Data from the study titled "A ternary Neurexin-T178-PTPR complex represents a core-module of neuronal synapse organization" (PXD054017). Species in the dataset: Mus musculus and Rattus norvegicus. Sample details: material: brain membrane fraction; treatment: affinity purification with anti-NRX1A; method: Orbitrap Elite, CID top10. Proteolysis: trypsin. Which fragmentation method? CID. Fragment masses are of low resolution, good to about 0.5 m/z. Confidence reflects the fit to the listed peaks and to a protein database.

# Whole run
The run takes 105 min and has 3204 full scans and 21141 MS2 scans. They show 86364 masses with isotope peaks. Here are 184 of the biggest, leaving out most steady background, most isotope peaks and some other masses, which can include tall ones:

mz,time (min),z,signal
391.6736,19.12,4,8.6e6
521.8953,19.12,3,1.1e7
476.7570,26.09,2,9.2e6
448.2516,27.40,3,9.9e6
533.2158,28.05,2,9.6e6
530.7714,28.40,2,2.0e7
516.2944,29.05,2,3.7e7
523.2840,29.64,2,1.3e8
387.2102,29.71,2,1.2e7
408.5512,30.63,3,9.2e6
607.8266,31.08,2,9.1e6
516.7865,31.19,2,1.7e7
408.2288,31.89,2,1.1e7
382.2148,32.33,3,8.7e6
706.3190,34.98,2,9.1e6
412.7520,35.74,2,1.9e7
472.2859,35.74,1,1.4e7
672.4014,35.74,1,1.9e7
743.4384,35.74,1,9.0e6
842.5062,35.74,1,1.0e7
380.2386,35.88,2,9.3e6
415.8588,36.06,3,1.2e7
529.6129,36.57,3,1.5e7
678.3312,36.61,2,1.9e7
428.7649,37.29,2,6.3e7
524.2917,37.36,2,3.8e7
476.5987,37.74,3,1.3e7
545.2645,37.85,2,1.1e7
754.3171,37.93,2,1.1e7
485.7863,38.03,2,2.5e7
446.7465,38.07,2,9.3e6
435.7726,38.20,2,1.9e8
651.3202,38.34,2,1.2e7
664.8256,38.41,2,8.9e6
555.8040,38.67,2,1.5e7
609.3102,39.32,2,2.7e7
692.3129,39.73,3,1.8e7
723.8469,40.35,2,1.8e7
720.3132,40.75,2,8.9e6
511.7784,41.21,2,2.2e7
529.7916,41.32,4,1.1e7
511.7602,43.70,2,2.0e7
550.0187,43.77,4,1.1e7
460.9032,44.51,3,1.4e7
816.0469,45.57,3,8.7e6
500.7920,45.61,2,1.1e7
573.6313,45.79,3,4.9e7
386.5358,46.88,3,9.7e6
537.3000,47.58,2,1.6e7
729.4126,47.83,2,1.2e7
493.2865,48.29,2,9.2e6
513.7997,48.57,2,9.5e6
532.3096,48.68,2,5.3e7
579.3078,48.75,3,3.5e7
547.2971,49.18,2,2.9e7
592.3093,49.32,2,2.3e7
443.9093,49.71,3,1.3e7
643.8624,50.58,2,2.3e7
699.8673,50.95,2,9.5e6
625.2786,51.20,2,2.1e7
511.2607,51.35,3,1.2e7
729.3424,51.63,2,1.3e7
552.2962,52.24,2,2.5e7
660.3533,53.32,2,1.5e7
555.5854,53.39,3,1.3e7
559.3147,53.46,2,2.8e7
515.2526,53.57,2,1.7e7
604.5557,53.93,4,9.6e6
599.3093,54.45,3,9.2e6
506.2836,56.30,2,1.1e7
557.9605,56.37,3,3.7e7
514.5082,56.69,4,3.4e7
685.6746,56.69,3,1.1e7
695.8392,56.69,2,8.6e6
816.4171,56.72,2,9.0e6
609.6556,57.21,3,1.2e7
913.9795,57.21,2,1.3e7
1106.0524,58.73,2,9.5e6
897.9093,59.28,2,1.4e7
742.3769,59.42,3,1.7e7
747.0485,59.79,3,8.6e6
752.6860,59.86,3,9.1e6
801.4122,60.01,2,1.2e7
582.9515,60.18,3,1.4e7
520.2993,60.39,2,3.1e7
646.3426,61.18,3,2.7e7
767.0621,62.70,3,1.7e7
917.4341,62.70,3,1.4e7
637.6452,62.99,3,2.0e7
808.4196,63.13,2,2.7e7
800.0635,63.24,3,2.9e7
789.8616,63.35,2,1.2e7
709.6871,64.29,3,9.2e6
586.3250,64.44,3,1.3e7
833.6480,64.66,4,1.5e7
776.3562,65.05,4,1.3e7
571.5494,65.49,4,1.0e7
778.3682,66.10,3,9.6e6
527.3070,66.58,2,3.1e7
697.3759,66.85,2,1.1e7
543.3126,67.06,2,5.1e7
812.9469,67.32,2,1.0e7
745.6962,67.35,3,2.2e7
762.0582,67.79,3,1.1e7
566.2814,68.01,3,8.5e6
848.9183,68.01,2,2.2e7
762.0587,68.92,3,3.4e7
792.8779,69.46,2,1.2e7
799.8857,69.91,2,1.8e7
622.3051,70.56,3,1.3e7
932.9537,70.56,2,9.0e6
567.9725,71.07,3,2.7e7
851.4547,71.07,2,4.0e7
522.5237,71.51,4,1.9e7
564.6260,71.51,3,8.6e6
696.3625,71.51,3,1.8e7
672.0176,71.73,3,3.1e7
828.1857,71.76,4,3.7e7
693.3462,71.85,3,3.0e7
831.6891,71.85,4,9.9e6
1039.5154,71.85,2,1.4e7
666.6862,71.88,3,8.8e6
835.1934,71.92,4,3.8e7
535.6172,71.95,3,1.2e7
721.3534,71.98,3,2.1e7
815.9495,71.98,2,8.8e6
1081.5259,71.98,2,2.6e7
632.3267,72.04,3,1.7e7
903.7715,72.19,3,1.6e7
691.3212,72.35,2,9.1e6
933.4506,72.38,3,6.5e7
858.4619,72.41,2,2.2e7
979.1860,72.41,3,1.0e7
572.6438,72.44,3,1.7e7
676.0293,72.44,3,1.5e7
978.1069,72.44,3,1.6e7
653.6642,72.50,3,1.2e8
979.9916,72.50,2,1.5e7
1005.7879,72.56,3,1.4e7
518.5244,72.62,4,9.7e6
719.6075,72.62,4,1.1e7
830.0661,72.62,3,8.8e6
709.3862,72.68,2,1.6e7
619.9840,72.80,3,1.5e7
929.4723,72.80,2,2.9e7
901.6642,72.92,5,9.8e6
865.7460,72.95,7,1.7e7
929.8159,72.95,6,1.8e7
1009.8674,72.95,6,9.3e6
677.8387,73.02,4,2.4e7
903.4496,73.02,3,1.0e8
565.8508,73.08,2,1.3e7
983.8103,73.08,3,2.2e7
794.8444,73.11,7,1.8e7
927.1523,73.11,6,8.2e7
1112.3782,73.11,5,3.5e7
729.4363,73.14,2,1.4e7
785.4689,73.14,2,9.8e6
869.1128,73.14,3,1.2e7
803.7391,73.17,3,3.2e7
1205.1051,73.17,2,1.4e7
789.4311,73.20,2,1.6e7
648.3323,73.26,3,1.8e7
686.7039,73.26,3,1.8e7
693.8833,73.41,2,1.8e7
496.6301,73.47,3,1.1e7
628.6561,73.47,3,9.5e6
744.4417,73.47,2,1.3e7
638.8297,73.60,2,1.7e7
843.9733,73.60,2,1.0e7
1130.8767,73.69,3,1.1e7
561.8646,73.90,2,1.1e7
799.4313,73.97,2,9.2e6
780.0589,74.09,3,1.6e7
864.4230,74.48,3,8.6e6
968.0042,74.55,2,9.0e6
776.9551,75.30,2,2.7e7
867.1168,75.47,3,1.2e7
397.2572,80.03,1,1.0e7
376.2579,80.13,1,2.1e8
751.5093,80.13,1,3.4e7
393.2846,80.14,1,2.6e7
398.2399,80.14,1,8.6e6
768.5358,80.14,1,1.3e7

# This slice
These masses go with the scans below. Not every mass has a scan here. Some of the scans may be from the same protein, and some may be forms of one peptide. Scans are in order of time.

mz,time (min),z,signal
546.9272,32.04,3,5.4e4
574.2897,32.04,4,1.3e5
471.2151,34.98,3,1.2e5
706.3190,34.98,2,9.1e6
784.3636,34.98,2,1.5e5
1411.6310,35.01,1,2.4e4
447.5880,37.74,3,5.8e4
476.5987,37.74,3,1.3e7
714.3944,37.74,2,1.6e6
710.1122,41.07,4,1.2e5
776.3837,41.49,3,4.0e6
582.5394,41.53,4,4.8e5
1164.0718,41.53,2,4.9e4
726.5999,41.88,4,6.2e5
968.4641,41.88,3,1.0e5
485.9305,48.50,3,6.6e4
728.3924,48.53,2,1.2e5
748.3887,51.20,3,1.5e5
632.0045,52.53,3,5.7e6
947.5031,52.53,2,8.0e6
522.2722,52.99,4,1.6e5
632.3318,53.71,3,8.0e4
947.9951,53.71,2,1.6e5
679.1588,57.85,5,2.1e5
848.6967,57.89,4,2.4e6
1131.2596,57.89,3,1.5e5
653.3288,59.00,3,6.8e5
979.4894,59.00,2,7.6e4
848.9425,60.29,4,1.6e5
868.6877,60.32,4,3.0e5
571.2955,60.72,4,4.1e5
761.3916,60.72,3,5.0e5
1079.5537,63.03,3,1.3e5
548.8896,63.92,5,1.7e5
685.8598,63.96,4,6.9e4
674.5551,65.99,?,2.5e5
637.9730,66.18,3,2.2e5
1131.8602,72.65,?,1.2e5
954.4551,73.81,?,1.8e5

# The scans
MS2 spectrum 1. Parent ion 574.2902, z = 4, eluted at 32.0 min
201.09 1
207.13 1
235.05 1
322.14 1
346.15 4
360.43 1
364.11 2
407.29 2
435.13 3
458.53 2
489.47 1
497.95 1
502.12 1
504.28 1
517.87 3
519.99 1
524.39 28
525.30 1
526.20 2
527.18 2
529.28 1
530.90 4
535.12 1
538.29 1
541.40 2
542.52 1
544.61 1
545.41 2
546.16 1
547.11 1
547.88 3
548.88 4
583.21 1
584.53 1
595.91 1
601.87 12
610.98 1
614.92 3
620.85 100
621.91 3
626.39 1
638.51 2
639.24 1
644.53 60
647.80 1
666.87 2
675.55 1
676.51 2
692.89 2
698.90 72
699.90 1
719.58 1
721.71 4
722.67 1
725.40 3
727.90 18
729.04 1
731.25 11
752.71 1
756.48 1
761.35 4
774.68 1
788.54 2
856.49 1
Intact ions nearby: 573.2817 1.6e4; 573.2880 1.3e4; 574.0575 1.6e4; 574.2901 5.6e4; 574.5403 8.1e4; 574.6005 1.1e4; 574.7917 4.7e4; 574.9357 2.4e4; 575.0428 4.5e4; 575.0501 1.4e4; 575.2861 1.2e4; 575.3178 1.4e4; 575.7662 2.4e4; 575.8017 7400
Peptide: LSYAGGR(+14.02)PPSYAGSPVHHAAER (prob. 0.80) or another sequence or form (prob. 0.20)
Interpreted peaks: 530.90 [y(10)++], 601.87 [y(17)+++], 620.85 [y(18)+++], 644.53 [y(19)+++], 698.90 [y(20)+++], 727.90 [y(21)+++], 364.11 [b(3)], 435.13 [b(4)], 346.15 [b(3)-H2O], 731.25 [y(14)-NH3++ or y(14)-H2O++]

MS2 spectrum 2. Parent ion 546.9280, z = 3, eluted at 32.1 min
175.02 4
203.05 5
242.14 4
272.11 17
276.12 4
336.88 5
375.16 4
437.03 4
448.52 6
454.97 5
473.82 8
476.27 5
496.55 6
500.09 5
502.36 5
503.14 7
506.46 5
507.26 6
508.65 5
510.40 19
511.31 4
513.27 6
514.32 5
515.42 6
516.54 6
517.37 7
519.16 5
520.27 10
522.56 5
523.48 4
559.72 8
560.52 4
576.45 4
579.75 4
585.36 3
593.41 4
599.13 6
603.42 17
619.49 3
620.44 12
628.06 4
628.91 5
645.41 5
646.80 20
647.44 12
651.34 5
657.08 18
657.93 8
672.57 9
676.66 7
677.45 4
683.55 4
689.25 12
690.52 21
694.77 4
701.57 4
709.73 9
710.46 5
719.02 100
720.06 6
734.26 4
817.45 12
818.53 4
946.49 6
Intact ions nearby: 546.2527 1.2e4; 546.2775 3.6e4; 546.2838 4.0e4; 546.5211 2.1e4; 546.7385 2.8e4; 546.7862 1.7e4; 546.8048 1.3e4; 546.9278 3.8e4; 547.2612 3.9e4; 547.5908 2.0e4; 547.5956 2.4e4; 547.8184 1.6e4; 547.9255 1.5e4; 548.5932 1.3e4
Peptide: DSGSSSVFAESPGGKAR (prob. 0.99)
Interpreted peaks: 585.36 [y(6)], 672.57 [y(7)], 510.40 [y(10)++], 603.42 [y(12)++], 646.80 [y(13)++], 690.52 [y(14)++], 719.02 [y(15)++], 203.05 [b(2)], 620.44 [b(7)]

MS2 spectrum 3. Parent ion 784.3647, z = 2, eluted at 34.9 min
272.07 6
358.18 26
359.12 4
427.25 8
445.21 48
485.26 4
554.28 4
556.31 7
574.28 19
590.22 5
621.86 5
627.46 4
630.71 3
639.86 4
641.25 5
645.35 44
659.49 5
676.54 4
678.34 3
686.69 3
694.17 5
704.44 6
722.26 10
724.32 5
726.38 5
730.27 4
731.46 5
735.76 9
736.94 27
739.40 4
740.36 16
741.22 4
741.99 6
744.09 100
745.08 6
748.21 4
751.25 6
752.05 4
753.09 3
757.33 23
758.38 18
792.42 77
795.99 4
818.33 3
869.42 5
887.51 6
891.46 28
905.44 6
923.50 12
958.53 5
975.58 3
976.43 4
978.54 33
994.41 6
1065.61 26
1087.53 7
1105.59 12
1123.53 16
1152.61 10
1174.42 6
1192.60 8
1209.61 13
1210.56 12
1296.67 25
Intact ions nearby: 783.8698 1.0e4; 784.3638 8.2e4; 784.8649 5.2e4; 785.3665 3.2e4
Peptide: K(+27.99)DSGSSSVFAESPGGK (prob. 0.50) or (+27.99)-KDSGSSSVFAESPGGK (prob. 0.40)
Interpreted peaks, taking the likeliest candidate: 358.18 [y(4)], 445.21 [y(5)], 574.28 [y(6)], 645.35 [y(7)], 792.42 [y(8)], 891.46 [y(9)], 978.54 [y(10)], 1065.61 [y(11)], 1152.61 [y(12)], 1209.61 [y(13)], 1296.67 [y(14)], 272.07 [b(2)], 590.22 [b(6)], 923.50 [b(9)], 994.41 [b(10)], 1123.53 [b(11)], 1210.56 [b(12)], 427.25 [y(5)-H2O], 556.31 [y(6)-H2O], 485.26 [b(5)-H2O], 905.44 [b(9)-H2O], 976.43 [b(10)-H2O], 1105.59 [b(11)-H2O], 1192.60 [y(13)-NH3 or b(12)-H2O]

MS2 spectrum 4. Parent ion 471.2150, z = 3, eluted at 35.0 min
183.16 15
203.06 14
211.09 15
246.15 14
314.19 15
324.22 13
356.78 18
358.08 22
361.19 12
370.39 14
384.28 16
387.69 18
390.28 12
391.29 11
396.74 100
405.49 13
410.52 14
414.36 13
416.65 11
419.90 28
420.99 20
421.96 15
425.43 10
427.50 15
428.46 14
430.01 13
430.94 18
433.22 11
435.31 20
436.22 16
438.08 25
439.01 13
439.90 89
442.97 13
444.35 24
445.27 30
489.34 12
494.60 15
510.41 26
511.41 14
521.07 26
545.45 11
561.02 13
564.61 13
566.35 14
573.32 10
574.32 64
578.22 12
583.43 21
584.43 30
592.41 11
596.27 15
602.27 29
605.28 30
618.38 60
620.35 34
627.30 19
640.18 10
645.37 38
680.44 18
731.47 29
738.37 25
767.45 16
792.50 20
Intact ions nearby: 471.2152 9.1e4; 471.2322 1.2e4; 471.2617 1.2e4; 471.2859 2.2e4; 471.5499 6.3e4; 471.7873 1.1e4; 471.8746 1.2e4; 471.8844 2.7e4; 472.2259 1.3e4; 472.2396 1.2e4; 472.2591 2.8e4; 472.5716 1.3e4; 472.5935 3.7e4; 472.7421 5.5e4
Relative to scan 2, this peptide measures about 227.14 Da lighter. Recurring here: that scan's b(2) and b(7). Moved by the same mass, divided by the ion's charge: scan 2's y(6) to 358.08 (y(4) here), y(7) to 445.27 (y(5) here), y(10)++ to 396.74 (y(8)++ here).
Peptide: DSGSSSVFAESPGGK (prob. 0.99)
Interpreted peaks: 358.08 [y(4)], 445.27 [y(5)], 574.32 [y(6)], 645.37 [y(7)], 792.50 [y(8)], 396.74 [y(8)++], 203.06 [b(2)], 521.07 [b(6)], 620.35 [b(7)], 767.45 [b(8)], 384.28 [b(8)++], 419.90 [b(9)++]

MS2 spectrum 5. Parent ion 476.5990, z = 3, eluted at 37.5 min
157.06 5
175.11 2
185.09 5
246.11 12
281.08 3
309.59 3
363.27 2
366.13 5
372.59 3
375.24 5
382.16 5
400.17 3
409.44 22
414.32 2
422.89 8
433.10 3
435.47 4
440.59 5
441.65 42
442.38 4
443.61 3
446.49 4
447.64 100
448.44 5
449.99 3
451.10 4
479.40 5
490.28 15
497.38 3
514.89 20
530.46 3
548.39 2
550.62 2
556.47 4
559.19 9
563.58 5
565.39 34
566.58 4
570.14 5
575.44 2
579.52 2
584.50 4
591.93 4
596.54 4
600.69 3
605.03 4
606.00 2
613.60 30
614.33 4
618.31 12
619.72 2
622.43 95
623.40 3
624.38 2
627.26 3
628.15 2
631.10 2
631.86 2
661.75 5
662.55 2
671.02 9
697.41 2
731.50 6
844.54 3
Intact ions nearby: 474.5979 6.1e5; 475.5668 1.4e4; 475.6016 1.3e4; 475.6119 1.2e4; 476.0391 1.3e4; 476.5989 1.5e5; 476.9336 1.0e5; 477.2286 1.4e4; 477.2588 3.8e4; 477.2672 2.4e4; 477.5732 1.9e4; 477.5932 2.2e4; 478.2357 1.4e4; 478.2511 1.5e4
Peptide: SPNTAILIKDEAR (prob. 0.99)
Interpreted peaks: 175.11 [y(1)], 246.11 [y(2)], 375.24 [y(3)], 490.28 [y(4)], 618.31 [y(5)], 731.50 [y(6)], 844.54 [y(7)], 422.89 [y(7)++], 479.40 [y(8)++], 514.89 [y(9)++], 565.39 [y(10)++], 622.43 [y(11)++], 671.02 [y(12)++], 447.64 [y(12)+++], 185.09 [b(2)], 400.17 [b(4)], 697.41 [b(7)], 613.60 [y(11)-H2O++], 409.44 [y(11)-H2O+++], 382.16 [b(4)-H2O]

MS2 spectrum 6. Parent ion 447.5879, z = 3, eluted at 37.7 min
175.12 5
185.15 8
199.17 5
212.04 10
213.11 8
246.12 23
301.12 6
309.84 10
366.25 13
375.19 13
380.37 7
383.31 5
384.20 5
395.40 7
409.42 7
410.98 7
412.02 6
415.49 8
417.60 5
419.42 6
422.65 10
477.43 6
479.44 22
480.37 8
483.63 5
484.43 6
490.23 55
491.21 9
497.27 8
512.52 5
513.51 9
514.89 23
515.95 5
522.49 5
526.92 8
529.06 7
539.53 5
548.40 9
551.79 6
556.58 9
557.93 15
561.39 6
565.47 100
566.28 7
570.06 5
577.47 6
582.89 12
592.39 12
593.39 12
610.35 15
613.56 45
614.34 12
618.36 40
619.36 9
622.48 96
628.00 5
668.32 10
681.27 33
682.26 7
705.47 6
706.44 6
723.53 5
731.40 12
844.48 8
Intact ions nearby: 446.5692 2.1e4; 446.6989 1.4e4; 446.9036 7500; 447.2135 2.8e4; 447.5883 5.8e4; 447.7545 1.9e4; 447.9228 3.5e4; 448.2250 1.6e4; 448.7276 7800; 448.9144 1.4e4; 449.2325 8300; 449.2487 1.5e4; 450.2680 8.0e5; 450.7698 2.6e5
Relative to scan 5, the neutral mass is about 87.03 Da lighter. The two peak together, so the shorter may have broken off the longer in the ion source. The peaks in common include scan 5's y(5), y(6), y(7), y(7)++, y(8)++, y(9)++, y(10)++ and y(11)++. Shifted by that mass: scan 5's b(7) to 610.35 (b(6) here).
Peptide: PNTAILIKDEAR (prob. 0.99)
Interpreted peaks: 175.12 [y(1)], 246.12 [y(2)], 375.19 [y(3)], 490.23 [y(4)], 618.36 [y(5)], 309.84 [y(5)++], 731.40 [y(6)], 844.48 [y(7)], 422.65 [y(7)++], 479.44 [y(8)++], 514.89 [y(9)++], 565.47 [y(10)++], 622.48 [y(11)++], 212.04 [b(2)], 384.20 [b(4)], 497.27 [b(5)], 610.35 [b(6)], 723.53 [b(7)], 548.40 [b(10)++], 613.56 [y(11)-H2O++], 592.39 [b(6)-H2O], 705.47 [b(7)-H2O], 366.25 [y(6)++ or b(4)-H2O], 491.21 [y(4) isotope], 619.36 [y(5) isotope]

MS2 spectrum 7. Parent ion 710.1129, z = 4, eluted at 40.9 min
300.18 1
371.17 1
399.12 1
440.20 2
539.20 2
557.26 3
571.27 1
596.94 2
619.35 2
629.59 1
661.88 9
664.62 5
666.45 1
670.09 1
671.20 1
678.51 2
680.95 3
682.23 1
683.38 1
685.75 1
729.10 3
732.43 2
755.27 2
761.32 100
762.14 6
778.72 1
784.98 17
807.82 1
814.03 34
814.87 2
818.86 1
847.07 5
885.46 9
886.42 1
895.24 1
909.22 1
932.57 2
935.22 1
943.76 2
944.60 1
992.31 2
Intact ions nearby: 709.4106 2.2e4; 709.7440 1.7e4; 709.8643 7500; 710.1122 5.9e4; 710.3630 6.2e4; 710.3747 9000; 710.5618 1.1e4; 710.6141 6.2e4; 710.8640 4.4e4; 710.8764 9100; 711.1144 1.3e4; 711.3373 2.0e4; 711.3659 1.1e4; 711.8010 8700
Peptide: no reliable match

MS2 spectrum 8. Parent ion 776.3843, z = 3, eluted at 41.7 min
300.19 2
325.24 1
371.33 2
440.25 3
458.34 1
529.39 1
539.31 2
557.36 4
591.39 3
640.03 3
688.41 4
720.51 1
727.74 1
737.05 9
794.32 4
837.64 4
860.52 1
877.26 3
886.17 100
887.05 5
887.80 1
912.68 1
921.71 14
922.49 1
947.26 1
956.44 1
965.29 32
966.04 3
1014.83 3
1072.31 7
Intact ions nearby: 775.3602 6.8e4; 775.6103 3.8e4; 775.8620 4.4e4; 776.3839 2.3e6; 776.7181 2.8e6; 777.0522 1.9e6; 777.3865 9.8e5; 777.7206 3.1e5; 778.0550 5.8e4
Peptide: LADVSAPSGGPPPPHSPYSGPPSR (prob. 0.99)
Interpreted peaks: 640.03 [y(12)++], 688.41 [y(13)++], 737.05 [y(14)++], 794.32 [y(16)++], 837.64 [y(17)++], 886.17 [y(18)++], 921.71 [y(19)++], 965.29 [y(20)++], 1014.83 [y(21)++], 1072.31 [y(22)++], 300.19 [b(3)], 557.36 [b(6)], 539.31 [b(6)-H2O]

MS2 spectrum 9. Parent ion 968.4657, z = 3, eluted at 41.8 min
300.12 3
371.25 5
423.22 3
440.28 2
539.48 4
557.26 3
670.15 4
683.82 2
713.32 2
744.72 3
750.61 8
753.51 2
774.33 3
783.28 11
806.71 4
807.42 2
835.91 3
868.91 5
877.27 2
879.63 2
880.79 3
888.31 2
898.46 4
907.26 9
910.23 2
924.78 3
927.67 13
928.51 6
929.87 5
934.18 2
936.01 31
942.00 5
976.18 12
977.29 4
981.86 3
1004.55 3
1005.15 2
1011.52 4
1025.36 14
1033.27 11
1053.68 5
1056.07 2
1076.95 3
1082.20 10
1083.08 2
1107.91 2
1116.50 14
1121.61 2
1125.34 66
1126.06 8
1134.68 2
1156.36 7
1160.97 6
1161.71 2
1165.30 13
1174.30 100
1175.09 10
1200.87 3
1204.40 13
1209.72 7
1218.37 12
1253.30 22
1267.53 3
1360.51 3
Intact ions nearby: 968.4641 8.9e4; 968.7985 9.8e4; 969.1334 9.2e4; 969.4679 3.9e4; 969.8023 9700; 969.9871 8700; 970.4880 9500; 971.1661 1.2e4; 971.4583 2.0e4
Peptide: LADVSAPSGGPPPPHS(+79.97)PYSGPPSRGSPVR (prob. 0.50) or LADVSAPSGGPPPPHSPYSGPPSRGS(+79.97)PVR (prob. 0.30) or LADVSAPSGGPPPPHSPYS(+79.97)GPPSRGSPVR (prob. 0.10) or LADVSAPSGGPPPPHSPYSGPPS(+79.97)RGSPVR (prob. 0.05)
Interpreted peaks, taking the likeliest candidate: 1053.68 [y(20)++], 1082.20 [y(21)++], 1174.30 [y(23)++], 783.28 [y(23)+++], 1209.72 [y(24)++], 1253.30 [y(25)++], 907.26 [y(27)+++], 300.12 [b(3)], 557.26 [b(6)], 440.28 [y(4)-H2O], 1004.55 [y(20)-H3PO4++], 1033.27 [y(21)-H3PO4++], 1165.30 [y(23)-H2O++], 1204.40 [y(25)-H3PO4++], 1218.37 [b(26)-H3PO4++], 750.61 [y(23)-H3PO4+++ or y(22)+++], 927.67 [b(20)-H3PO4++ or y(18)-H3PO4++], 1025.36 [y(19)++ or b(21)++], 1125.34 [y(22)++ or y(23)-H3PO4++], 936.01 [precursor-H3PO4+++]

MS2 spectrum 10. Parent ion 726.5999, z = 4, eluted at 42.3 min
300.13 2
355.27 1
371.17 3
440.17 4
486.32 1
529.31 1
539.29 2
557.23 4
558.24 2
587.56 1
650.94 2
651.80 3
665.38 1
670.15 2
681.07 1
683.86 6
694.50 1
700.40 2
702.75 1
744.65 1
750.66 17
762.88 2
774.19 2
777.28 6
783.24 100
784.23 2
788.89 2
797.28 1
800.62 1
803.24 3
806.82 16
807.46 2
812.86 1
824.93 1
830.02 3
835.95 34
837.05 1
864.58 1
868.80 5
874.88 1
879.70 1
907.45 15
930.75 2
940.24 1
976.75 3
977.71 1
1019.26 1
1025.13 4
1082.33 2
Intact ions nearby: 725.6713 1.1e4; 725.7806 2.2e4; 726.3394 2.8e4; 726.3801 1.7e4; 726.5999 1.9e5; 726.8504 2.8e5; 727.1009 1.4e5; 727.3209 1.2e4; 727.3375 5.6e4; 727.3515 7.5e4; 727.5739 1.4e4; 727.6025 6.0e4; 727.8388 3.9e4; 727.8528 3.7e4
Peptide: LADVSAPSGGPPPPHSPYSGPPSRGS(+79.97)PVR (prob. 0.55) or LADVSAPSGGPPPPHS(+79.97)PYSGPPSRGSPVR (prob. 0.15) or LADVSAPSGGPPPPHSPYSGPPS(+79.97)RGSPVR (prob. 0.10) or LADVSAPSGGPPPPHSPYS(+79.97)GPPSRGSPVR (prob. 0.10) or another sequence or form (prob. 0.10)
Interpreted peaks, taking the likeliest candidate: 683.86 [y(19)+++], 806.82 [y(24)+++], 835.95 [y(25)+++], 868.80 [y(26)+++], 557.23 [b(6)], 440.17 [y(4)-H3PO4], 803.24 [y(25)-H3PO4+++], 750.66 [y(22)+++ or y(23)-H3PO4+++], 783.24 [b(17)++ or y(23)+++], 907.45 [y(27)+++ or b(19)++], 558.24 [b(6) isotope]

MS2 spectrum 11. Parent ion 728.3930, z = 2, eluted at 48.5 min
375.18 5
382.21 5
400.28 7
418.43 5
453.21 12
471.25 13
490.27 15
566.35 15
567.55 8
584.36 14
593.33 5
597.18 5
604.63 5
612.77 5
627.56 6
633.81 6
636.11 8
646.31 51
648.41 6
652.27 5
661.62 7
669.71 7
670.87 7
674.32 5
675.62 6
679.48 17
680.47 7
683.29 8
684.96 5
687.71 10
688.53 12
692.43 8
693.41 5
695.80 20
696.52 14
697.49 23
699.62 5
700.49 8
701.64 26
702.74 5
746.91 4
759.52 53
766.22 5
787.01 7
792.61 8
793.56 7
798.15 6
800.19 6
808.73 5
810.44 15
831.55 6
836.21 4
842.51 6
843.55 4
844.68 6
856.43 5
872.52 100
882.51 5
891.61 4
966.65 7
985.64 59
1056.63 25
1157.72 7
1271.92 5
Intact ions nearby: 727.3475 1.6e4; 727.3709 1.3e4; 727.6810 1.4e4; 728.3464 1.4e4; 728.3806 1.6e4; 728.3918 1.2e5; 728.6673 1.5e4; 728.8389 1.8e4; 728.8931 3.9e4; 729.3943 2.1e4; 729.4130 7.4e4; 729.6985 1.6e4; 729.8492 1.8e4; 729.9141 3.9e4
Against scan 5, the neutral mass is about 28.00 Da heavier. Recurring here: scan 5's b(4), b(7), y(3) and y(4). Shifted by that mass, divided by the ion's charge: that scan's y(5) to 646.31, y(6) to 759.52, y(7) to 872.52, y(12)++ to 684.96.
Peptide: SPNTAILIK(+27.99)DEAR (prob. 0.90)
Interpreted peaks: 375.18 [y(3)], 490.27 [y(4)], 646.31 [y(5)], 759.52 [y(6)], 872.52 [y(7)], 985.64 [y(8)], 1056.63 [y(9)], 1157.72 [y(10)], 684.96 [y(12)++], 400.28 [b(4)], 471.25 [b(5)], 584.36 [b(6)], 697.49 [b(7)], 810.44 [b(8)], 966.65 [b(9)], 382.21 [b(4)-H2O], 453.21 [b(5)-H2O], 566.35 [b(6)-H2O], 679.48 [b(7)-H2O], 792.61 [b(8)-H2O]

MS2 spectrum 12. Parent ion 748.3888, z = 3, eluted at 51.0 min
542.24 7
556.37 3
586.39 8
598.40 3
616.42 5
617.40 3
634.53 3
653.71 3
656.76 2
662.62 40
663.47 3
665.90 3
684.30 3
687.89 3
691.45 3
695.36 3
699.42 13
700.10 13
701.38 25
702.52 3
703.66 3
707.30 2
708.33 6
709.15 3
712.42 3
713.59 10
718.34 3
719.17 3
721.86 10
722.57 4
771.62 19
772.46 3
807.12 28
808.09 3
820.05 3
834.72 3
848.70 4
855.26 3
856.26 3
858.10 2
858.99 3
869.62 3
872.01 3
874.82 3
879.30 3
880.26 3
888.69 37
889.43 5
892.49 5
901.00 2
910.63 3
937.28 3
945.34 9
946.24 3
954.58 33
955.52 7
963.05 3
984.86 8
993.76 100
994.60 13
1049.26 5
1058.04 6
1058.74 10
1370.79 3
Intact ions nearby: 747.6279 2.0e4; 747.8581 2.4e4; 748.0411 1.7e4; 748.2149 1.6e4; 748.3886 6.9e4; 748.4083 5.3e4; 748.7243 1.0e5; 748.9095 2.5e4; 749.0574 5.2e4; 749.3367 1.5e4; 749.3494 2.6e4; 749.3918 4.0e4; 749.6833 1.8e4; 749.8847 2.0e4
Peptide: KEPLYAAFPGSHLTN(+0.98)GDLRR (prob. 0.80) or another sequence or form (prob. 0.20)
Interpreted peaks: 616.42 [y(5)], 662.62 [y(12)++], 771.62 [y(14)++], 807.12 [y(15)++], 888.69 [y(16)++], 993.76 [y(18)++], 1058.04 [y(19)++], 598.40 [y(5)-H2O], 945.34 [y(17)++ or y(8)], 984.86 [y(18)-H2O++ or y(18)-NH3++], 617.40 [y(5) isotope]

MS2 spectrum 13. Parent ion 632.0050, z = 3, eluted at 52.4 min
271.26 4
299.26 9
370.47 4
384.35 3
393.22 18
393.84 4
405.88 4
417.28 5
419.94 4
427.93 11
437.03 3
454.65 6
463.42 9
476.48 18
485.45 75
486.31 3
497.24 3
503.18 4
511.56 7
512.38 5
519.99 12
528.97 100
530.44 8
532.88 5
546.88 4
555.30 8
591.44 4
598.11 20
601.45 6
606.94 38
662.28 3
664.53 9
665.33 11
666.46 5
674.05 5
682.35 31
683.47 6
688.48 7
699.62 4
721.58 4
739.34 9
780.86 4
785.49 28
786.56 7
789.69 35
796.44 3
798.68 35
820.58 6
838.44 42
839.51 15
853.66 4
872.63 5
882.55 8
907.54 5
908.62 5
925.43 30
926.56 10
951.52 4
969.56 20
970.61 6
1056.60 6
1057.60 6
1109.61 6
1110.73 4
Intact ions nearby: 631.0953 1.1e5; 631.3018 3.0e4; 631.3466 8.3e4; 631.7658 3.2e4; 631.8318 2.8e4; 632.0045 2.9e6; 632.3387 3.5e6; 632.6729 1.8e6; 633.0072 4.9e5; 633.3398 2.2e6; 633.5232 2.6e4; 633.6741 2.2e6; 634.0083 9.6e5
Peptide: LGGAPTGQGVSPSPSAILER (prob. 0.99)
Interpreted peaks: 417.28 [y(3)], 530.44 [y(4)], 601.45 [y(5)], 688.48 [y(6)], 785.49 [y(7)], 393.22 [y(7)++], 872.63 [y(8)], 969.56 [y(9)], 485.45 [y(9)++], 1056.60 [y(10)], 528.97 [y(10)++], 606.94 [y(12)++], 699.62 [y(14)++], 798.68 [y(16)++], 299.26 [b(4)], 497.24 [b(6)], 682.35 [b(8)], 739.34 [b(9)], 838.44 [b(10)], 925.43 [b(11)], 463.42 [b(11)++], 1109.61 [b(13)], 555.30 [b(13)++], 951.52 [y(9)-H2O], 519.99 [y(10)-H2O++], 665.33 [b(8)-NH3], 666.46 [b(8)-NH3 isotope], 683.47 [b(8) isotope], 786.56 [y(7) isotope], 839.51 [b(10) isotope], 926.56 [b(11) isotope], 970.61 [y(9) isotope], 1110.73 [b(13) isotope]

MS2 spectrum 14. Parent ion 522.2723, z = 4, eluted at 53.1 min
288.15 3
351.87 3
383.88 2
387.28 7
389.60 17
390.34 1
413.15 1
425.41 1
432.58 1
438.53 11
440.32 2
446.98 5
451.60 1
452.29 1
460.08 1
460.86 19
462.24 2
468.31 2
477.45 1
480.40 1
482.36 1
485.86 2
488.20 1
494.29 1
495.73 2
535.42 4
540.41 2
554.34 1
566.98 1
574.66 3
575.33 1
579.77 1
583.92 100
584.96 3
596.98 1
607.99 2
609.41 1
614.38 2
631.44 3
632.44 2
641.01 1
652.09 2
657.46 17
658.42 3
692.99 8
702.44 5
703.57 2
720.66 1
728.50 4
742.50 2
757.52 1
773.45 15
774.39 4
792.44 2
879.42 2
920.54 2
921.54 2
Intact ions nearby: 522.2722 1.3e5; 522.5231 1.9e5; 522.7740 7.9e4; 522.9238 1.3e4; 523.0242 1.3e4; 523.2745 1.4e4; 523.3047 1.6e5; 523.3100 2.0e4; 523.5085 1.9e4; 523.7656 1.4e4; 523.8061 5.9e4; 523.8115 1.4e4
Peptide: KEPLYAAFPGSHLTNGDLR (prob. 0.99)
Interpreted peaks: 535.42 [y(10)++], 583.92 [y(11)++], 389.60 [y(11)+++], 657.46 [y(12)++], 438.53 [y(12)+++], 692.99 [y(13)++], 728.50 [y(14)++], 468.31 [b(4)], 631.44 [b(5)], 702.44 [b(6)], 773.45 [b(7)], 387.28 [b(7)++], 920.54 [b(8)], 460.86 [b(8)++], 440.32 [a(4)], 632.44 [b(5) isotope], 703.57 [b(6) isotope], 774.39 [b(7) isotope], 921.54 [b(8) isotope]

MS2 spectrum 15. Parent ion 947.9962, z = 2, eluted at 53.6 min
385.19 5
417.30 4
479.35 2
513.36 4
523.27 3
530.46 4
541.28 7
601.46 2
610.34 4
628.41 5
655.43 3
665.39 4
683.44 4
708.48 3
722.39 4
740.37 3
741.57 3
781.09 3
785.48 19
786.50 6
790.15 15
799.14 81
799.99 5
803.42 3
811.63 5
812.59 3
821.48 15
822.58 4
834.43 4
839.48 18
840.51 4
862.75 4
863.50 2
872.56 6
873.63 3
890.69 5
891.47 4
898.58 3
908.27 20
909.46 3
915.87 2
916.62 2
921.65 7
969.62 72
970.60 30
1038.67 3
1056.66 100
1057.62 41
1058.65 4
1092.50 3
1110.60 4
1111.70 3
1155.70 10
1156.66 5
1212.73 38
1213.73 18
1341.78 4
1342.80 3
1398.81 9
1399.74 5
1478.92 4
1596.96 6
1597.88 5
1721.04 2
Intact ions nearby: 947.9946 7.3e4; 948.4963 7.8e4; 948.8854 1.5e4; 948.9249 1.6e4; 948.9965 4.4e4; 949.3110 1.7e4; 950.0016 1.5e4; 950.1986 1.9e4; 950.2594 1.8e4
Relative to scan 13, the neutral mass is about 0.98 Da heavier. Shared peaks include scan 13's y(3), y(4), y(5), y(7), y(8), y(9), y(10) and y(16)++.
Peptide: LGGAPTGQ(+0.98)GVSPSPSAILER (prob. 0.99)
Interpreted peaks: 417.30 [y(3)], 530.46 [y(4)], 601.46 [y(5)], 785.48 [y(7)], 872.56 [y(8)], 969.62 [y(9)], 1056.66 [y(10)], 1155.70 [y(11)], 1212.73 [y(12)], 1341.78 [y(13)], 1398.81 [y(14)], 1596.96 [y(16)], 799.14 [y(16)++], 683.44 [b(8)], 740.37 [b(9)], 839.48 [b(10)], 1110.60 [b(13)], 1478.92 [b(17)], 1721.04 [b(19)], 513.36 [y(4)-NH3], 1038.67 [y(10)-H2O], 790.15 [y(16)-H2O++], 479.35 [b(6)-H2O], 665.39 [b(8)-H2O], 722.39 [b(9)-H2O], 821.48 [b(10)-H2O], 655.43 [a(8)], 898.58 [a(11)], 786.50 [y(7) isotope], 840.51 [b(10) isotope], 873.63 [y(8) isotope], 970.60 [y(9) isotope], 1057.62 [y(10) isotope], 1111.70 [b(13) isotope], 1156.66 [y(11) isotope], 1213.73 [y(12) isotope], 1342.80 [y(13) isotope], 1399.74 [y(14) isotope], 1597.88 [y(16) isotope]

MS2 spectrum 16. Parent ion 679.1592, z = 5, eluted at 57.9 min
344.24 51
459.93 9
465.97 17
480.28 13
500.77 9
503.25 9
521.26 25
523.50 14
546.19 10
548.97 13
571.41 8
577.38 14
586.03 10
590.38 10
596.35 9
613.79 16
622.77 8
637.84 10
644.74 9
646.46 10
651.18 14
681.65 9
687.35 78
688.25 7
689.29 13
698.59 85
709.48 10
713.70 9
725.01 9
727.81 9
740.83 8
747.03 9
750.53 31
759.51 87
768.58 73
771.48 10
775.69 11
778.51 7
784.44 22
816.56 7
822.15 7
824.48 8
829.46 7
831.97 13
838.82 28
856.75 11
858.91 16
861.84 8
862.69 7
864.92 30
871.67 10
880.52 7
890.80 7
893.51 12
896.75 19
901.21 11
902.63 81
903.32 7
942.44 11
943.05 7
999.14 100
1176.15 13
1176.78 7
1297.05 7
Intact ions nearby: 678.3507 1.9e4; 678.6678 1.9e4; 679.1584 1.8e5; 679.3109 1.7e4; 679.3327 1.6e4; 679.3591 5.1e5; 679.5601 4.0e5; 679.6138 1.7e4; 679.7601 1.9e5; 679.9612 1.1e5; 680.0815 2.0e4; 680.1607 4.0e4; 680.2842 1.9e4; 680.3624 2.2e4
Peptide: RLNNLSPASHLASSSPPPGLPSGLPSGLPSGSPSR (prob. 0.99)
Interpreted peaks: 503.25 [y(5)], 590.38 [y(6)], 687.35 [y(7)], 344.24 [y(7)++], 521.26 [y(11)++], 831.97 [y(18)++], 880.52 [y(19)++], 637.84 [b(12)++], 681.65 [b(13)++], 725.01 [b(14)++], 768.58 [b(15)++], 942.44 [b(19)++], 999.14 [b(20)++], 747.03 [b(23)+++], 1176.15 [b(24)++], 1297.05 [b(27)++], 864.92 [b(27)+++], 902.63 [b(28)+++], 480.28 [b(4)-H2O], 778.51 [b(7)-NH3], 698.59 [b(6) or y(15)++], 688.25 [y(7) isotope]

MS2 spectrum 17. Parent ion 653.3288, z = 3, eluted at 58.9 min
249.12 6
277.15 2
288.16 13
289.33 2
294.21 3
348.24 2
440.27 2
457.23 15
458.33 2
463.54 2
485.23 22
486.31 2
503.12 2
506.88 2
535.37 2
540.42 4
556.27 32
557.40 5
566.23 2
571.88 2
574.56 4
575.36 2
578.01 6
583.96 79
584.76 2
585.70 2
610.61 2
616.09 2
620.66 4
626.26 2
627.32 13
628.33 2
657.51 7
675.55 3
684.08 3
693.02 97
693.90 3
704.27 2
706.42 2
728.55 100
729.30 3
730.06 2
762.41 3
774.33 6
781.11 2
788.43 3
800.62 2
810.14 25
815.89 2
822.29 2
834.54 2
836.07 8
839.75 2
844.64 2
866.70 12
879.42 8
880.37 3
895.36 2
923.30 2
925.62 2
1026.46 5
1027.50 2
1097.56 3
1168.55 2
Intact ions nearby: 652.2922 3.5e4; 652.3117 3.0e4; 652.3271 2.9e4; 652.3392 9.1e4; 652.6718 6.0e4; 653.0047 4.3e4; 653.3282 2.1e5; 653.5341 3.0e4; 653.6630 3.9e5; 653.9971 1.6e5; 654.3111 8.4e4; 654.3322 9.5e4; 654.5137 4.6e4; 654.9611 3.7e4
Relative to scan 14, this peptide measures about 128.10 Da lighter. Shared peaks include scan 14's y(10)++, y(11)++ and y(14)++.
Peptide: EPLYAAFPGSHLTNGDLR (prob. 0.99)
Interpreted peaks: 288.16 [y(2)], 675.55 [y(6)], 788.43 [y(7)], 535.37 [y(10)++], 583.96 [y(11)++], 728.55 [y(14)++], 810.14 [y(15)++], 866.70 [y(16)++], 836.07 [b(16)++], 485.23 [b(4)-H2O], 627.32 [b(6)-H2O], 556.27 [b(5)-H2O or y(5)-H2O], 693.02 [y(13)++ or b(13)++], 486.31 [b(4)-H2O isotope], 628.33 [b(6)-H2O isotope]

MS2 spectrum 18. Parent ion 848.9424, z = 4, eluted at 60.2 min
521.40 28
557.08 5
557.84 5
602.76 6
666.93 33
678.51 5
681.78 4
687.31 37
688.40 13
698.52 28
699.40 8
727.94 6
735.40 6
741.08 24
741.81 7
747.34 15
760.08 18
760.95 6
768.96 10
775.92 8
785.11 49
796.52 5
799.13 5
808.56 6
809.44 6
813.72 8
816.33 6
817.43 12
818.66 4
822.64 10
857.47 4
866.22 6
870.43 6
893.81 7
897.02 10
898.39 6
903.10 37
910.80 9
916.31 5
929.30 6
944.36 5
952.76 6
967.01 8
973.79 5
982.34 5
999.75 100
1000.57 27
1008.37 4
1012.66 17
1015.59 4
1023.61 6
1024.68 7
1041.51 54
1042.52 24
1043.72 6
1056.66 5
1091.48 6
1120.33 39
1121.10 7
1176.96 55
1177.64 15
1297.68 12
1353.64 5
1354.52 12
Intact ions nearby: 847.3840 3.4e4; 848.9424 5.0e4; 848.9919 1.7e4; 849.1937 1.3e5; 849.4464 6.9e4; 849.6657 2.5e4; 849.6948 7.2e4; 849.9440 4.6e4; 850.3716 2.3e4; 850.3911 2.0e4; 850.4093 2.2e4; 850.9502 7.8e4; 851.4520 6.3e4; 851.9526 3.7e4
Peptide: RLN(+0.98)NLSPASHLASSSPPPGLPSGLPSGLPSGSPSR (prob. 0.50) or RLNN(+0.98)LSPASHLASSSPPPGLPSGLPSGLPSGSPSR (prob. 0.45)
Interpreted peaks, taking the likeliest candidate: 687.31 [y(7)], 857.47 [y(9)], 944.36 [y(10)], 1041.51 [y(11)], 521.40 [y(11)++], 698.52 [y(15)++], 796.52 [b(7)], 768.96 [b(15)++], 999.75 [b(20)++], 666.93 [b(20)+++], 1120.33 [b(23)++], 747.34 [b(23)+++], 1176.96 [b(24)++], 785.11 [b(24)+++], 903.10 [b(28)+++], 1023.61 [y(11)-H2O], 817.43 [b(16)++ or b(25)+++], 688.40 [y(7) isotope], 1042.52 [y(11) isotope]

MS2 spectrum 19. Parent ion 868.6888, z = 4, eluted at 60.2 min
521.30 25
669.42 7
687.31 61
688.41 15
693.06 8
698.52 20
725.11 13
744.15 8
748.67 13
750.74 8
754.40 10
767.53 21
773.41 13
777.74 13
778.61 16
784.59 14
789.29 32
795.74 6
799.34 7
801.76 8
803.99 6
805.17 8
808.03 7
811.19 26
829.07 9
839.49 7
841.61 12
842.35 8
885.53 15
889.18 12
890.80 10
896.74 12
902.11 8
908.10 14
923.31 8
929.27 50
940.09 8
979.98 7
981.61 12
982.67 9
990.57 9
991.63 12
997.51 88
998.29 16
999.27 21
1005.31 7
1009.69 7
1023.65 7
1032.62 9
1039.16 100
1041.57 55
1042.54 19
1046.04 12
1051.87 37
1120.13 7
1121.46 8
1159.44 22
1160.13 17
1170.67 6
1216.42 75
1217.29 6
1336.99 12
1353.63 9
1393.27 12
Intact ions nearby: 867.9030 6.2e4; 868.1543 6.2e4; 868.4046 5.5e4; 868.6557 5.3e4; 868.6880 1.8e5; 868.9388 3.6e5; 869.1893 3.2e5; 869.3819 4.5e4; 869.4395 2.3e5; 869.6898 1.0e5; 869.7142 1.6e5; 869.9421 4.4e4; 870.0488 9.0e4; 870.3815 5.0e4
Peptide: unassigned

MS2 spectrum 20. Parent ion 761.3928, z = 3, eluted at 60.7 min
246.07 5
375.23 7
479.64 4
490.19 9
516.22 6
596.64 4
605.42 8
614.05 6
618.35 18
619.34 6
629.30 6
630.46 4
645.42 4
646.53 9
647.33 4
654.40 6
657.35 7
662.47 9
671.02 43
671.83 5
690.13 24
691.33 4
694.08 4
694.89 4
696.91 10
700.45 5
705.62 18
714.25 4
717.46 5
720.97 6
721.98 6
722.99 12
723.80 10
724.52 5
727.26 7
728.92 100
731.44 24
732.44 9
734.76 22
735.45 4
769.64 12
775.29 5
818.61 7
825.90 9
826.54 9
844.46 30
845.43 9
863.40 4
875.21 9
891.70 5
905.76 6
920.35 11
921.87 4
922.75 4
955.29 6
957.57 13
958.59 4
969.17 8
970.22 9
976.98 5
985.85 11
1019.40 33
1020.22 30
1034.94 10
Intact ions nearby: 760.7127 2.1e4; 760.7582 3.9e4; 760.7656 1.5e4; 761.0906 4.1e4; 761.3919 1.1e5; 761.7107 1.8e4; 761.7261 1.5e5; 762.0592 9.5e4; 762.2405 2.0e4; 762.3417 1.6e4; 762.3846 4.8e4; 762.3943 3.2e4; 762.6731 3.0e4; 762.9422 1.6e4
Against scan 5, this peptide measures about 854.38 Da heavier. The peaks in common include that scan's y(2), y(3), y(4), y(5), y(6) and y(7).
Peptide: LTMGMLKS(+79.97)PNTAILIKDEAR (prob. 0.90)
Interpreted peaks: 246.07 [y(2)], 375.23 [y(3)], 490.19 [y(4)], 618.35 [y(5)], 731.44 [y(6)], 844.46 [y(7)], 957.57 [y(8)], 818.61 [y(14)++], 875.21 [y(15)++], 969.17 [y(17)++], 646.53 [y(17)+++], 1034.94 [y(18)++], 690.13 [y(18)+++], 1019.40 [b(18)++], 705.62 [y(13)-H3PO4++], 769.64 [y(14)-H3PO4++], 825.90 [y(15)-H3PO4++], 891.70 [y(16)-H3PO4++], 516.22 [b(5)-H2O], 629.30 [b(6)-H2O], 905.76 [b(17)-H3PO4++], 970.22 [b(18)-H3PO4++], 671.02 [y(12)++ or b(13)-H3PO4++], 728.92 [precursor-H3PO4+++], 732.44 [y(6) isotope], 845.43 [y(7) isotope], 958.59 [y(8) isotope]

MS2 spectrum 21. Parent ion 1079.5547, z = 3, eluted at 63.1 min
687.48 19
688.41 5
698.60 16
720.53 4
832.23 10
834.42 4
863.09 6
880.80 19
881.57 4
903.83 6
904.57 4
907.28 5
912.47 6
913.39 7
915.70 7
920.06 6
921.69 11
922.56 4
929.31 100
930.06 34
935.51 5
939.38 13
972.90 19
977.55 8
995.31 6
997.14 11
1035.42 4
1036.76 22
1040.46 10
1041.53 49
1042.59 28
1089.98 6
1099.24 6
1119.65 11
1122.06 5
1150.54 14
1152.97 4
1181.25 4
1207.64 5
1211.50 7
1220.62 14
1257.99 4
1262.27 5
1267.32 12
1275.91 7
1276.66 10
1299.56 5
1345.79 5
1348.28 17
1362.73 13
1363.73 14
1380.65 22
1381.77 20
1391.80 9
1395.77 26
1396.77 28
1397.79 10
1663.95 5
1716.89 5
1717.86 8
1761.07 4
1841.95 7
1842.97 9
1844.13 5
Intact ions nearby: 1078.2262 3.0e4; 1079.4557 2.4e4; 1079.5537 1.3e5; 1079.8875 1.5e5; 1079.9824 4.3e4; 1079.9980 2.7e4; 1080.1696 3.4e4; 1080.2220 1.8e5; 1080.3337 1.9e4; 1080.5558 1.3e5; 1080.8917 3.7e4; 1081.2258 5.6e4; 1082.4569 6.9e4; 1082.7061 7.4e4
Peptide: none found

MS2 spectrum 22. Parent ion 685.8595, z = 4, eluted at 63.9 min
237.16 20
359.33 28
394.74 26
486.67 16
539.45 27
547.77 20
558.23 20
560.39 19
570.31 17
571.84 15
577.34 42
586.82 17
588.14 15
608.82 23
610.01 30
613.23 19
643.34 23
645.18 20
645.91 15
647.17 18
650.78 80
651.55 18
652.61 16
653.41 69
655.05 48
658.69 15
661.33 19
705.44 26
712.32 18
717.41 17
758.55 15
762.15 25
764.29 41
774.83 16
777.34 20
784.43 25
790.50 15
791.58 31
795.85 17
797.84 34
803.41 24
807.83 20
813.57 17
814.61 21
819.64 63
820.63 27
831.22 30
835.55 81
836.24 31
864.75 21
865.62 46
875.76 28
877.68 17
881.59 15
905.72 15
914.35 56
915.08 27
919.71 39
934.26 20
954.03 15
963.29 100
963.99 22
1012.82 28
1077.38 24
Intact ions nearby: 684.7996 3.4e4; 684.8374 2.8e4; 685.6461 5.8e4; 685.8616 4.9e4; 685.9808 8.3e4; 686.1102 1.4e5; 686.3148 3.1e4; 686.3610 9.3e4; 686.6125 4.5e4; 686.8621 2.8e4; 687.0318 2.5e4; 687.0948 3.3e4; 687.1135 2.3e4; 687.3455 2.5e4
Peptide: VHITHEVSSLDTLHALIAHM(+15.99)FPQK (prob. 0.99)
Interpreted peaks: 803.41 [y(6)], 655.05 [y(11)++], 762.15 [y(13)++], 819.64 [y(14)++], 919.71 [y(16)++], 963.29 [y(17)++], 1012.82 [y(18)++], 1077.38 [y(19)++], 764.29 [y(20)+++], 797.84 [y(21)+++], 835.55 [y(22)+++], 237.16 [b(2)], 588.14 [b(5)], 717.41 [b(6)], 359.33 [b(6)++], 610.01 [b(11)++], 877.68 [b(16)++], 934.26 [b(17)++], 865.62 [b(23)+++], 570.31 [b(5)-H2O]

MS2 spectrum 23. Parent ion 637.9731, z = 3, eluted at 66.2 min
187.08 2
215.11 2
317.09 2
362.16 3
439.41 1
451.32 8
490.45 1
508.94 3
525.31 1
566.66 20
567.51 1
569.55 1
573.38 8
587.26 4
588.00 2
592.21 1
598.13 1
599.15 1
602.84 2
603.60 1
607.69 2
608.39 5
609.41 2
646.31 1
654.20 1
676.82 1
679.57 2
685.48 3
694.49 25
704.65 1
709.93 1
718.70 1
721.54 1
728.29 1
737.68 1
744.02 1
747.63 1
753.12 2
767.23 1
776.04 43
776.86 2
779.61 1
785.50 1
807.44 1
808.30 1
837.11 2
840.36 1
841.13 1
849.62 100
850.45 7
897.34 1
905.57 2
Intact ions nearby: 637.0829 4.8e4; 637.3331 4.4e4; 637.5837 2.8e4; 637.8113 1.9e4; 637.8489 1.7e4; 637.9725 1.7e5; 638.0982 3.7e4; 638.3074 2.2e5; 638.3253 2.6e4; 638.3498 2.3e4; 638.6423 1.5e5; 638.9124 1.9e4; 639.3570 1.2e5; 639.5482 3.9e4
Peptide: N(+0.98)VFYELEDVRDIQDR (prob. 0.98)
Interpreted peaks: 451.32 [y(7)++], 508.94 [y(8)++], 573.38 [y(9)++], 694.49 [y(11)++], 776.04 [y(12)++], 849.62 [y(13)++], 566.66 [y(13)+++], 215.11 [b(2)], 362.16 [b(3)], 685.48 [y(11)-H2O++], 187.08 [a(2)]

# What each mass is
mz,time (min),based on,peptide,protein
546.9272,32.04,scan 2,DSGSSSVFAESPGGKAR,Srcin1
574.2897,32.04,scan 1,LSYAGGR(+14.02)PPSYAGSPVHHAAER (uncertain),"Srcin1, if the peptide is right"
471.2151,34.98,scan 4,DSGSSSVFAESPGGK,Srcin1
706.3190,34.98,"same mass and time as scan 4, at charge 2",DSGSSSVFAESPGGK,Srcin1
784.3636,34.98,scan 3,K(+27.99)DSGSSSVFAESPGGK (site uncertain),Srcin1
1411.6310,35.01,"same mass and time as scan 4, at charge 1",DSGSSSVFAESPGGK,Srcin1
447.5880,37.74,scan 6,PNTAILIKDEAR,Srcin1
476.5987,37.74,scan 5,SPNTAILIKDEAR,Srcin1
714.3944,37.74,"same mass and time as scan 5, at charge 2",SPNTAILIKDEAR,Srcin1
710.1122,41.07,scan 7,no label,-
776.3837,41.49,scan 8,LADVSAPSGGPPPPHSPYSGPPSR,Srcin1
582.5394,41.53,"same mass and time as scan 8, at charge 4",LADVSAPSGGPPPPHSPYSGPPSR,Srcin1
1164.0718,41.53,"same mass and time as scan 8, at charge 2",LADVSAPSGGPPPPHSPYSGPPSR,Srcin1
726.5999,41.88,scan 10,LADVSAPSGGPPPPHSPYSGPPSRGS(+79.97)PVR (site uncertain),Srcin1
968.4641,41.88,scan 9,LADVSAPSGGPPPPHS(+79.97)PYSGPPSRGSPVR (site uncertain),Srcin1
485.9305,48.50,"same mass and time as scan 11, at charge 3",SPNTAILIK(+27.99)DEAR,Srcin1
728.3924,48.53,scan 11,SPNTAILIK(+27.99)DEAR,Srcin1
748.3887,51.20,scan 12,KEPLYAAFPGSHLTN(+0.98)GDLRR (uncertain),"Srcin1, if the peptide is right"
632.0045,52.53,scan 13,LGGAPTGQGVSPSPSAILER,Srcin1
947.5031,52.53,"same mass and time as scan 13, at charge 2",LGGAPTGQGVSPSPSAILER,Srcin1
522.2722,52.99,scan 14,KEPLYAAFPGSHLTNGDLR,Srcin1
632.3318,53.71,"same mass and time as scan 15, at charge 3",LGGAPTGQ(+0.98)GVSPSPSAILER,Srcin1
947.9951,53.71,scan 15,LGGAPTGQ(+0.98)GVSPSPSAILER,Srcin1
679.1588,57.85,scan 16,RLNNLSPASHLASSSPPPGLPSGLPSGLPSGSPSR,Srcin1
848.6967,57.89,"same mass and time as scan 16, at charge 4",RLNNLSPASHLASSSPPPGLPSGLPSGLPSGSPSR,Srcin1
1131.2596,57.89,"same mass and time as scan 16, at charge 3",RLNNLSPASHLASSSPPPGLPSGLPSGLPSGSPSR,Srcin1
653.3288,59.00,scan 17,EPLYAAFPGSHLTNGDLR,Srcin1
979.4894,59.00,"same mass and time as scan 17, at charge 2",EPLYAAFPGSHLTNGDLR,Srcin1
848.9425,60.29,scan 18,RLN(+0.98)NLSPASHLASSSPPPGLPSGLPSGLPSGSPSR (site uncertain),Srcin1
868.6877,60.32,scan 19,no label,-
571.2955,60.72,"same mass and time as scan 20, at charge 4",LTMGMLKS(+79.97)PNTAILIKDEAR,Srcin1
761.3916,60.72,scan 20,LTMGMLKS(+79.97)PNTAILIKDEAR,Srcin1
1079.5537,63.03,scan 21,no label,-
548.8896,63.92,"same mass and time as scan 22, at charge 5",VHITHEVSSLDTLHALIAHM(+15.99)FPQK,Srcin1
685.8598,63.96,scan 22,VHITHEVSSLDTLHALIAHM(+15.99)FPQK,Srcin1
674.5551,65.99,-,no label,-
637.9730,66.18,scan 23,N(+0.98)VFYELEDVRDIQDR,Srcin1
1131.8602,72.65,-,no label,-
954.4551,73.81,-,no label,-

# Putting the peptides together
- Scans 2, 3, 4, 5, 6, 8, 9, 10, 11, 13, 14, 15, 16, 17, 18, 20, 22 and 23: 14 peptides of SRC kinase signaling inhibitor 1 (Srcin1, Q9QWI6). These scans cover residues 262-320, 328-346, 361-395, 420-439, 544-572 and 577-594 of its 1250 residues. Scans 1 and 12 may belong here too.